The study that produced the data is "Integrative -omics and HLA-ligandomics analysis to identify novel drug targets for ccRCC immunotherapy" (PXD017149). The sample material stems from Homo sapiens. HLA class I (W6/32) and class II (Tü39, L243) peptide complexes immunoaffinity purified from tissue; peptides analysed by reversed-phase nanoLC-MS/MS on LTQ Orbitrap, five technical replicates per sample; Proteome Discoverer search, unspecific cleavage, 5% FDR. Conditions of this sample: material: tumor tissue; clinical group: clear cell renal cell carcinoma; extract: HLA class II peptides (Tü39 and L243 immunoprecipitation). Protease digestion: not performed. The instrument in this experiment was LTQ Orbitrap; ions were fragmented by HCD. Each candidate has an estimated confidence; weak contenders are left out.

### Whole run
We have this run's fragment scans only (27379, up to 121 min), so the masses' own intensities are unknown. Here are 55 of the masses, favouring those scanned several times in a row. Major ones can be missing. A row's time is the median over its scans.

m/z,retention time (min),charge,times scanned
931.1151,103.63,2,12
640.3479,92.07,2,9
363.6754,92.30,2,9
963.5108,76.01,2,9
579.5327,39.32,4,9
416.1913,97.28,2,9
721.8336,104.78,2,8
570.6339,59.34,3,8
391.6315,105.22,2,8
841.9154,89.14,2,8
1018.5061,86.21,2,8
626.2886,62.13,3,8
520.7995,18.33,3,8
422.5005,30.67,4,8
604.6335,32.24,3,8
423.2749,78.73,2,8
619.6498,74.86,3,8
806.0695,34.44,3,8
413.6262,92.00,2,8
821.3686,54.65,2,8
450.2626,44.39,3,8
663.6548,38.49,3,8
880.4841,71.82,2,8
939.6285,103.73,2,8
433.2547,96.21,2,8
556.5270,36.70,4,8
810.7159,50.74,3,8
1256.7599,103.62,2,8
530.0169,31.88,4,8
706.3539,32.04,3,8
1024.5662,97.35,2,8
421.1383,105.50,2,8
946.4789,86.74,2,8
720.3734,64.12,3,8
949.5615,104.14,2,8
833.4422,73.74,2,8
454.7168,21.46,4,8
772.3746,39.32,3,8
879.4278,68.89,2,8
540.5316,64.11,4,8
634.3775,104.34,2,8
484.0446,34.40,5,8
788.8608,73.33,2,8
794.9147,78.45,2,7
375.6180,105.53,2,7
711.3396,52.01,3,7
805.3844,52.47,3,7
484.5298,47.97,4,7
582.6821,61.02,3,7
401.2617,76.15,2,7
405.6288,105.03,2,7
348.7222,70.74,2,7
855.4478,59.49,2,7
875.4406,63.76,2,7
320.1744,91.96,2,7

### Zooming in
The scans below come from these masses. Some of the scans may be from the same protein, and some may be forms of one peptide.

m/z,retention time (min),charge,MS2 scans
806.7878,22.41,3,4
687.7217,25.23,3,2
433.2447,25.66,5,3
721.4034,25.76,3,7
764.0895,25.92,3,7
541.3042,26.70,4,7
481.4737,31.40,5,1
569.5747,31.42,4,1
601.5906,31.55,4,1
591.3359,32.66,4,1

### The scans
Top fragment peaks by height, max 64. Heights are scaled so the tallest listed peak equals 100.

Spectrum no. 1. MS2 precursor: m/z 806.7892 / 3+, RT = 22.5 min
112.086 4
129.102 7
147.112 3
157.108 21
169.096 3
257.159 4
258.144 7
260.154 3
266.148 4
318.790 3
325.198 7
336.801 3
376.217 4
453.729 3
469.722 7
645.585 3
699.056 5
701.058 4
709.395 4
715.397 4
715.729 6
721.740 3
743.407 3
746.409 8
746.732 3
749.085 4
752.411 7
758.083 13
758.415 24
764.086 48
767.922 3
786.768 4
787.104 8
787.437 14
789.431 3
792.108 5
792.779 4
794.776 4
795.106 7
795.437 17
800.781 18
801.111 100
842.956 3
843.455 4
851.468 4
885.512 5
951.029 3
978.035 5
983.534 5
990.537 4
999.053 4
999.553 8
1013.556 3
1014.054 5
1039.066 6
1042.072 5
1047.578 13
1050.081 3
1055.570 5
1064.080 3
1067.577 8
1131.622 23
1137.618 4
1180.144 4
Peaks accounted for: 801.111 prec-NH3^3 | 758.415 b15-H2O^2 | 1131.622 y23^2 | 800.781 prec-H2O^3 | 1047.578 y21^2 | 999.553 y20^2 13C | 258.144 y2-NH3 | 129.102 y1-H2O | 325.198 b3 | 1039.066 y21-NH3^2 | 978.035 b20-NH3^2 | 1014.054 b21-NH3^2 13C | 885.512 y9 | 999.053 y20^2 | 376.217 y3 | 112.086 immonium R-NH3 | 843.455 b17-NH3^2 13C | 851.468 b17^2 | 990.537 y20-NH3^2 | 266.148 int(PAP) | 257.159 y2-H2O | 951.029 b19^2 | 1013.556 b21-NH3^2 | 1064.080 b22-NH3^2 | 147.112 y1 | 169.096 int(PA) | 842.956 b17-NH3^2 | 260.154 b5^2
Proposed peptides:
#1 RPAPPPISGGGYRARPAKAAATQK (prob. 0.90)
From: Fibrinogen beta chain (FGB, P02675)

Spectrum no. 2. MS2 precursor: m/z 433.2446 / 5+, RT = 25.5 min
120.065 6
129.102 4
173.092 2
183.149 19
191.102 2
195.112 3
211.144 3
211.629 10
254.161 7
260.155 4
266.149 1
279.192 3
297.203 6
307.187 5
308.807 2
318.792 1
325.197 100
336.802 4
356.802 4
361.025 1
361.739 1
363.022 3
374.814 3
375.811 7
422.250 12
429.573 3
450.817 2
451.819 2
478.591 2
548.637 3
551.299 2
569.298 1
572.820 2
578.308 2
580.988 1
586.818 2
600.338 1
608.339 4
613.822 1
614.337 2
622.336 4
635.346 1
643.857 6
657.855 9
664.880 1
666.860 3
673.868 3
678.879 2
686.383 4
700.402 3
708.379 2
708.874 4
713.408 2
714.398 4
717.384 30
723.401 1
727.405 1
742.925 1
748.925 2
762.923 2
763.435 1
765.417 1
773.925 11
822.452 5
Peaks accounted for: 325.197 b3 | 717.384 y15^2 | 183.149 int(PI-CO) | 422.250 b4 | 773.925 y16^2 | 211.629 b4^2 | 254.161 b2 | 297.203 a3 | 120.065 y1 | 307.187 b3-H2O | 822.452 y17^2 | 608.339 y12-NH3^2 | 260.155 b5^2 | 708.874 y15-NH3^2 | 673.868 y14^2 | 211.144 int(PI) | 195.112 int(PP) | 548.637 y17^3 | 478.591 y15^3 | 191.102 y2 | 173.092 y2-H2O | 708.379 y15-H2O^2 | 765.417 y16-NH3^2 | 580.988 y18^3 | 266.149 int(PAP)
Proposed peptides:
#1 RPAPPPISGGGYRARPAKAAAT (prob. 0.90)
From: Fibrinogen beta chain (FGB, P02675)

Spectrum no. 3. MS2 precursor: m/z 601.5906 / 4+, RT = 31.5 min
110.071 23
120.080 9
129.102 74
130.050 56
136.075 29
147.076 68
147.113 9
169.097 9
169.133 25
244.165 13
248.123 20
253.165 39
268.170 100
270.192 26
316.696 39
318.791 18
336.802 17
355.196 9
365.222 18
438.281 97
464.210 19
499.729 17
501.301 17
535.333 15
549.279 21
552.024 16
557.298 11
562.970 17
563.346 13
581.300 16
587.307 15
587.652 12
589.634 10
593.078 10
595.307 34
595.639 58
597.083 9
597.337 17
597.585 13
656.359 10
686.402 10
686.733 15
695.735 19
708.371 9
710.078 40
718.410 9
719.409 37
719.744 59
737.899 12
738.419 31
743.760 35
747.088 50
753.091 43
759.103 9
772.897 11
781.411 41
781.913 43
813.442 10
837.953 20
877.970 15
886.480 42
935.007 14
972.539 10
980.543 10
Peaks accounted for: 268.170 b5^2 | 438.281 b4 | 147.076 y1 | 719.744 b22^3 13C | 130.050 y1-NH3 | 781.913 y16^2 13C | 753.091 b23^3 | 886.480 y18^2 | 781.411 y16^2 | 316.696 b6^2 | 253.165 b2-NH3 | 719.409 b22^3 | 136.075 immonium Y | 270.192 b2 | 837.953 y17^2 | 248.123 y2 | 695.735 b21^3 | 365.222 b7^2 | 597.337 prec-NH3^4 | 535.333 b5 | 877.970 y18-NH3^2 | 935.007 y19^2 | 597.585 prec-NH3^4 13C | 737.899 y15^2 | 772.897 y16-NH3^2 | 355.196 int(PISG) | 597.083 prec-H2O^4 | 169.097 int(PA)
Proposed peptides:
#1 LRPAPPPISGGGYRARPAKAAATQ (prob. 0.90)
From: Fibrinogen beta chain (FGB, P02675)

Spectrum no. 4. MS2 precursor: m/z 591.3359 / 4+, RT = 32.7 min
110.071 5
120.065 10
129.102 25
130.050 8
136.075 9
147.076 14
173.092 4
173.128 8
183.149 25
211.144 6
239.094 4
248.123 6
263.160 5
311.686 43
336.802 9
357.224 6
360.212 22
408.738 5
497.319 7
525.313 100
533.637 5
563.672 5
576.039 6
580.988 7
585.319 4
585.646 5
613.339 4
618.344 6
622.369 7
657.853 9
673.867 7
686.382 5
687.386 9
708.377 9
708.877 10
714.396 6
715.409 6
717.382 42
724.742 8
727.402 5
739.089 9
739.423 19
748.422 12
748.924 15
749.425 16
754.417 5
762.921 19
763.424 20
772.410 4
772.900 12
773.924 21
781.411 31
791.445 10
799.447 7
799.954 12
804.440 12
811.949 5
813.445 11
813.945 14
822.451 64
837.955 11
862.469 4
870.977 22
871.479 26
Relative to scan 2, this peptide measures about 200.13 Da heavier. Recurring here: scan 2's y1, y14^2, y15^2, y16^2, y17^2 and y18^3. Moved by the same mass, divided by the ion's charge: that scan's b3 to 525.313 (b5 here), b4 to 622.369 (b6 here), b4^2 to 311.686 (b6^2 here), b5^2 to 360.212 (b7^2 here).
Peaks accounted for: 525.313 b5 | 822.451 y17^2 | 311.686 b6^2 | 717.382 y15^2 | 871.479 y18^2 13C | 183.149 int(PI-CO) | 360.212 b7^2 | 870.977 y18^2 | 773.924 y16^2 | 813.945 y17-NH3^2 | 748.422 b23^3 | 813.445 y17-H2O^2 | 708.877 y15-H2O^2 13C | 120.065 y1 | 708.377 y15-H2O^2 | 136.075 immonium Y | 173.128 a2 | 724.742 b22^3 | 673.867 y14^2 | 497.319 a5 | 622.369 b6 | 799.447 b8-NH3 | 580.988 y18^3 | 357.224 b3 | 211.144 int(PI) | 263.160 b5^2 | 408.738 b8^2 | 173.092 y2-H2O | 862.469 y18-NH3^2 | 613.339 y19^3 | 585.319 b13-H2O^2
Proposed peptides:
#1 SLRPAPPPISGGGYRARPAKAAAT (prob. 0.90)
From: Fibrinogen beta chain (FGB, P02675)

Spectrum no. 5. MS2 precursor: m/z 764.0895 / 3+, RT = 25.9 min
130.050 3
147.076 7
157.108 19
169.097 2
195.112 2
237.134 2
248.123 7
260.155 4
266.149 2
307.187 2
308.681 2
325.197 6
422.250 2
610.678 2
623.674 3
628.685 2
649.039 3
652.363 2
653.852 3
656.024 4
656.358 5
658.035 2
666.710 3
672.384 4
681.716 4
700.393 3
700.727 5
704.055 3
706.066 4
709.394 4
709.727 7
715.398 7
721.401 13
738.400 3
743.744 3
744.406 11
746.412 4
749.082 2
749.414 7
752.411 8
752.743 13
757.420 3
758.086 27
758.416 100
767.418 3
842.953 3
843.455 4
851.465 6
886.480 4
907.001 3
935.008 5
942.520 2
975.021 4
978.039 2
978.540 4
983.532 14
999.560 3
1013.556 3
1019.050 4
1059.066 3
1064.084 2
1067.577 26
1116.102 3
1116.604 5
Relative to scan 3, the neutral mass is about 113.09 Da lighter. Shared peaks include scan 3's y1, y2, y18^2 and y19^2. Moved by the same mass, divided by the ion's charge: that scan's b4 to 325.197 (b3 here), b5 to 422.250 (b4 here), b6^2 to 260.155 (b5^2 here), b7^2 to 308.681 (b6^2 here).
Peaks accounted for: 758.416 prec-NH3^3 | 758.086 prec-H2O^3 | 1067.577 y22^2 | 983.532 y20^2 | 147.076 y1 | 248.123 y2 | 325.197 b3 | 851.465 b17^2 | 935.008 y19^2 | 656.358 y20^3 13C | 1019.050 y21^2 | 975.021 y20-NH3^2 | 843.455 b17-NH3^2 13C | 260.155 b5^2 | 656.024 y20^3 | 886.480 y18^2 | 978.540 b20-NH3^2 13C | 1013.556 b21-NH3^2 | 653.852 b13^2 | 842.953 b17-NH3^2 | 767.418 b15^2 | 757.420 y8 | 130.050 y1-NH3 | 1059.066 y22-NH3^2 | 907.001 b18-NH3^2 | 266.149 int(PAP) | 169.097 int(PA) | 195.112 int(PP) | 422.250 b4 | 308.681 b6^2 | 237.134 b2-NH3 | 978.039 b20-NH3^2 | 307.187 b3-H2O | 1064.084 b22-NH3^2 | 942.520 b19-NH3^2 | 652.363 y12^2
Proposed peptides:
#1 RPAPPPISGGGYRARPAKAAATQ (prob. 0.99)
From: Fibrinogen beta chain (FGB, P02675)

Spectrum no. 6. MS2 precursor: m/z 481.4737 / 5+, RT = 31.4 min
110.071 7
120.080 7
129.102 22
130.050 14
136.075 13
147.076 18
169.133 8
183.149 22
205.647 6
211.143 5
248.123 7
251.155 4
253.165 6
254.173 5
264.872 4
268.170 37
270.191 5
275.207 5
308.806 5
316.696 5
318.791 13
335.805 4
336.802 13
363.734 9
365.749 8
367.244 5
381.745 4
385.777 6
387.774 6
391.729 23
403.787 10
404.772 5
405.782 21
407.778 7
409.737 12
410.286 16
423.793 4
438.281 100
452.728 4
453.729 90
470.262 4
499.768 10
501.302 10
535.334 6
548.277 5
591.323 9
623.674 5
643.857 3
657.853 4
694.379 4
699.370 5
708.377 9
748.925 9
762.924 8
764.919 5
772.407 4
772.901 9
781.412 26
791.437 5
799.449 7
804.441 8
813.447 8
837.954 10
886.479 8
The same neutral mass as scan 3, in a different charge state and at about the same time. Recurring here: that scan's b5, b5^2, b6^2, y1, y2, y16^2, y17^2 and y18^2.
Peaks accounted for: 438.281 b4 | 268.170 b5^2 | 781.412 y16^2 | 147.076 y1 | 410.286 a4 | 130.050 y1-NH3 | 136.075 immonium Y | 837.954 y17^2 | 591.323 y18^3 | 772.901 y16-NH3^2 | 886.479 y18^2 | 248.123 y2 | 535.334 b5 | 253.165 b2-NH3 | 316.696 b6^2 | 270.191 b2 | 623.674 y19^3 | 367.244 b3 | 772.407 y16-H2O^2
Proposed peptides:
#1 LRPAPPPISGGGYRARPAKAAATQ (prob. 0.90)
From: Fibrinogen beta chain (FGB, P02675)

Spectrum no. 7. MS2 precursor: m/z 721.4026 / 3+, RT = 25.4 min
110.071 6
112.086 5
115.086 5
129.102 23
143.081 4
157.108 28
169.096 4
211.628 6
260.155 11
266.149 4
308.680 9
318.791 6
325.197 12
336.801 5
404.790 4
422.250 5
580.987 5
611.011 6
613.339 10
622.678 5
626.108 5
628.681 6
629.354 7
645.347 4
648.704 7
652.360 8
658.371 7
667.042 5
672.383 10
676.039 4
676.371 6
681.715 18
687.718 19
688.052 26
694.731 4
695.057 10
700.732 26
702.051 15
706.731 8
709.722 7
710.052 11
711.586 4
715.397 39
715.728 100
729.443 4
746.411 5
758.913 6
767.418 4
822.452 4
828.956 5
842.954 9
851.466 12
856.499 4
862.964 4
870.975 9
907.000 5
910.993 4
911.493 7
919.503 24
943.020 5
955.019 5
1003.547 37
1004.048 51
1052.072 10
Same neutral mass as scan 2, at another charge and at about the same time. The peaks in common include that scan's b3, b4, b4^2, b5^2 and y17^2.
Peaks accounted for: 715.728 prec-NH3^3 | 1004.048 y21^2 13C | 715.397 prec-H2O^3 | 1003.547 y21^2 | 919.503 y19^2 | 325.197 b3 | 851.466 b17^2 | 260.155 b5^2 | 613.339 y19^3 | 870.975 y18^2 | 308.680 b6^2 | 842.954 b17-NH3^2 | 911.493 y19-NH3^2 13C | 629.354 y7 | 211.628 b4^2 | 758.913 b15-NH3^2 | 115.086 int(AA-CO) | 422.250 b4 | 907.000 b18-NH3^2 | 112.086 immonium R-NH3 | 955.019 y20^2 | 822.452 y17^2 | 910.993 y19-NH3^2 | 266.149 int(PAP) | 767.418 b15^2 | 169.096 int(PA) | 856.499 y9 | 143.081 int(AA) | 729.443 b7
Proposed peptides:
#1 RPAPPPISGGGYRARPAKAAAT (prob. 0.99)
From: Fibrinogen beta chain (FGB, P02675)

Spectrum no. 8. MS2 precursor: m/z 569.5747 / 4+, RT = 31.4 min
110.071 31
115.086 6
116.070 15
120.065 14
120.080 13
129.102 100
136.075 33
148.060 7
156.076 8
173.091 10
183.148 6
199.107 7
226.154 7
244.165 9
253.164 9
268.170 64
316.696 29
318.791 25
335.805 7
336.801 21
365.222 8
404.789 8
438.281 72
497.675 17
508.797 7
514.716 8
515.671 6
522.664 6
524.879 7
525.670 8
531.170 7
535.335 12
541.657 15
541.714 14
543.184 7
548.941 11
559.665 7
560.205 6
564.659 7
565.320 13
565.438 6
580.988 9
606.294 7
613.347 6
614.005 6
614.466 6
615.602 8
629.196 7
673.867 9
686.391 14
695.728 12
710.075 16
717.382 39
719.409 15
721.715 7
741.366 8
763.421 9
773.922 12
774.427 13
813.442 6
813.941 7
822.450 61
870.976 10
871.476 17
Against scan 4, the neutral mass is about 87.04 Da lighter. Recurring here: that scan's y1, y14^2, y15^2, y16^2, y17^2, y18^2 and y18^3. Moved by the same mass, divided by the ion's charge: scan 4's b6 to 535.335 (b5 here), b6^2 to 268.170 (b5^2 here), b7^2 to 316.696 (b6^2 here), b8^2 to 365.222 (b7^2 here), b22^3 to 695.728 (b21^3 here).
Peaks accounted for: 438.281 b4 | 268.170 b5^2 | 822.450 y17^2 | 717.382 y15^2 | 136.075 immonium Y | 316.696 b6^2 | 871.476 y18^2 13C | 719.409 b22^3 | 120.065 y1 | 565.320 prec-NH3^4 | 774.427 y16^2 13C | 535.335 b5 | 695.728 b21^3 | 773.922 y16^2 | 870.976 y18^2 | 173.091 y2-H2O | 580.988 y18^3 | 673.867 y14^2 | 253.164 b2-NH3 | 365.222 b7^2 | 813.941 y17-NH3^2 | 813.442 y17-H2O^2
Proposed peptides:
#1 LRPAPPPISGGGYRARPAKAAAT (prob. 0.90)
From: Fibrinogen beta chain (FGB, P02675)

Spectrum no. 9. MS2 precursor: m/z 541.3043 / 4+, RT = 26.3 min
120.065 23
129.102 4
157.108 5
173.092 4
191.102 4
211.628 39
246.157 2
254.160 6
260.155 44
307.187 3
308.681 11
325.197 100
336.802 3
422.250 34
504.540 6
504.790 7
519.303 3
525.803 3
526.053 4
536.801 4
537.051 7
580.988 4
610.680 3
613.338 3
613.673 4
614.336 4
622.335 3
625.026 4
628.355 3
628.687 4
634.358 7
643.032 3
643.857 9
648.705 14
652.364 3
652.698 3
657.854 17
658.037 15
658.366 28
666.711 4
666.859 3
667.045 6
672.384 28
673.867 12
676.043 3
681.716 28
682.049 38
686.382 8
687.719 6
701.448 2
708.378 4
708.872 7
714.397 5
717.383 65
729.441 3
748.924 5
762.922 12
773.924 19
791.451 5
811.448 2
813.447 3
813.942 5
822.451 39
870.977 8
Same neutral mass as scan 2, at another charge. The peaks in common include that scan's b5^2, y1, y2, y14^2, y15^2, y16^2, y17^2 and y18^3.
Peaks accounted for: 325.197 b3 | 717.383 y15^2 | 260.155 b5^2 | 211.628 b4^2 | 822.451 y17^2 | 682.049 b21^3 13C | 422.250 b4 | 658.366 b20^3 13C | 681.716 b21^3 | 120.065 y1 | 773.924 y16^2 | 658.037 b20^3 | 673.867 y14^2 | 308.681 b6^2 | 870.977 y18^2 | 634.358 b19^3 | 708.872 y15-NH3^2 | 537.051 prec-NH3^4 | 254.160 b2 | 813.942 y17-NH3^2 | 536.801 prec-H2O^4 | 191.102 y2 | 613.673 y19^3 13C | 173.092 y2-H2O | 580.988 y18^3 | 708.378 y15-H2O^2 | 729.441 b7 | 613.338 y19^3 | 813.447 y17-H2O^2 | 610.680 b18^3 | 307.187 b3-H2O | 519.303 b5 | 701.448 a7
Proposed peptides:
#1 RPAPPPISGGGYRARPAKAAAT (prob. 0.99)
From: Fibrinogen beta chain (FGB, P02675)

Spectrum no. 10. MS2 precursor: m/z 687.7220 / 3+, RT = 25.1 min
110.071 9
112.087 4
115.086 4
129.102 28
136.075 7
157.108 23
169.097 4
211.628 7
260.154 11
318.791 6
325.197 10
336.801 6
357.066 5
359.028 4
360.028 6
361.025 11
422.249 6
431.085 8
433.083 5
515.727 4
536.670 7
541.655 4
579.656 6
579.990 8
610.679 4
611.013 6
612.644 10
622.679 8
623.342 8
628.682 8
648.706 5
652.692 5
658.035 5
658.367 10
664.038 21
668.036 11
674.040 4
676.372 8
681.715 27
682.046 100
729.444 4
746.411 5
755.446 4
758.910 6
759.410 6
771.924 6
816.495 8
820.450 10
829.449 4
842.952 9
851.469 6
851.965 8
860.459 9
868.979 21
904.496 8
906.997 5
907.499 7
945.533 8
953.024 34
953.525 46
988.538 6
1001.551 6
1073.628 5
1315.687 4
Relative to scan 7, this peptide measures about 101.04 Da lighter. Recurring here: that scan's b3, b4, b4^2, b5^2, b7 and b17^2. Shifted by that mass, divided by the ion's charge: that scan's y9 to 755.446 (y8 here), y17^2 to 771.924 (y16^2 here), y18^2 to 820.450 (y17^2 here), y19^2 to 868.979 (y18^2 here), y19^3 to 579.656 (y18^3 here).
Peaks accounted for: 682.046 prec-NH3^3 | 953.525 y20^2 13C | 953.024 y20^2 | 681.715 prec-H2O^3 | 868.979 y18^2 | 260.154 b5^2 | 820.450 y17^2 | 325.197 b3 | 842.952 b17-NH3^2 | 860.459 y18-NH3^2 | 623.342 y13^2 | 579.990 y18^3 13C | 904.496 y19^2 | 851.965 b17^2 13C | 907.499 b18-NH3^2 13C | 136.075 immonium Y | 211.628 b4^2 | 771.924 y16^2 | 579.656 y18^3 | 759.410 b15-NH3^2 13C | 422.249 b4 | 758.910 b15-NH3^2 | 851.469 b17^2 | 906.997 b18-NH3^2 | 729.444 b7 | 112.087 immonium R-NH3 | 755.446 y8 | 169.097 int(PA) | 1315.687 y14-NH3
Proposed peptides:
#1 RPAPPPISGGGYRARPAKAAA (prob. 0.90)
From: Fibrinogen beta chain (FGB, P02675)
Probably co-isolated: MPVRNVYKKEKARVITE (3+), giving 816.495 y7 | 945.533 y8 | 988.538 b8 | 1073.628 y9

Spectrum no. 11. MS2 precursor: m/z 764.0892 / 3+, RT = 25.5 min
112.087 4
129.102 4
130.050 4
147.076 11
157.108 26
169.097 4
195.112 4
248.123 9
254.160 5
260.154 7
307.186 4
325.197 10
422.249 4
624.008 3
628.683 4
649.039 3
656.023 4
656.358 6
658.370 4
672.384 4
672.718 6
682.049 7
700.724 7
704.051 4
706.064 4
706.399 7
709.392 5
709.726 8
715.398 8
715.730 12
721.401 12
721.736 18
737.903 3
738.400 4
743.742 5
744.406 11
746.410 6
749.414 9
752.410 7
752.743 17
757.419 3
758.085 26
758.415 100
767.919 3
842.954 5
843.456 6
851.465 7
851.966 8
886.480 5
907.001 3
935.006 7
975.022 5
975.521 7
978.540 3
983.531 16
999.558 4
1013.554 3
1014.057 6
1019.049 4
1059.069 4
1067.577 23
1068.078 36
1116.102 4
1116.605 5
The same precursor as scan 5 and at about the same time. The peaks in common include that scan's y2, y8, y18^2, y19^2, y20^2, y20^3, y21^2 and y22^2.
Peaks accounted for: 758.415 prec-NH3^3 | 1068.078 y22^2 13C | 758.085 prec-H2O^3 | 1067.577 y22^2 | 983.531 y20^2 | 147.076 y1 | 325.197 b3 | 248.123 y2 | 851.966 b17^2 13C | 935.006 y19^2 | 851.465 b17^2 | 260.154 b5^2 | 975.521 y20-NH3^2 13C | 656.358 y20^3 13C | 1014.057 b21-NH3^2 13C | 843.456 b17-NH3^2 13C | 842.954 b17-NH3^2 | 254.160 b2 | 886.480 y18^2 | 975.022 y20-NH3^2 | 656.023 y20^3 | 112.087 immonium R-NH3 | 1019.049 y21^2 | 307.186 b3-H2O | 130.050 y1-NH3 | 195.112 int(PP) | 169.097 int(PA) | 422.249 b4 | 1059.069 y22-NH3^2 | 757.419 y8 | 907.001 b18-NH3^2 | 1013.554 b21-NH3^2
Proposed peptides:
#1 RPAPPPISGGGYRARPAKAAATQ (prob. 0.99)
From: Fibrinogen beta chain (FGB, P02675)

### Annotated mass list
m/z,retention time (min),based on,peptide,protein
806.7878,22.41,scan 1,RPAPPPISGGGYRARPAKAAATQK,FGB
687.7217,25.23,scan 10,RPAPPPISGGGYRARPAKAAA,FGB
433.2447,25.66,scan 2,RPAPPPISGGGYRARPAKAAAT,FGB
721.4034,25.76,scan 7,RPAPPPISGGGYRARPAKAAAT,FGB
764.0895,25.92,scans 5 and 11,RPAPPPISGGGYRARPAKAAATQ,FGB
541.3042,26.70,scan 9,RPAPPPISGGGYRARPAKAAAT,FGB
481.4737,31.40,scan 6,LRPAPPPISGGGYRARPAKAAATQ,FGB
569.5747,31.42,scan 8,LRPAPPPISGGGYRARPAKAAAT,FGB
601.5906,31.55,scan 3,LRPAPPPISGGGYRARPAKAAATQ,FGB
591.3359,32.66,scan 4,SLRPAPPPISGGGYRARPAKAAAT,FGB

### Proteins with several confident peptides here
- Scans 1, 2, 3, 4, 5, 6, 7, 8, 9, 10 and 11: 7 peptides of Fibrinogen beta chain (FGB, P02675). These scans cover residues 58-83 of its 491 residues.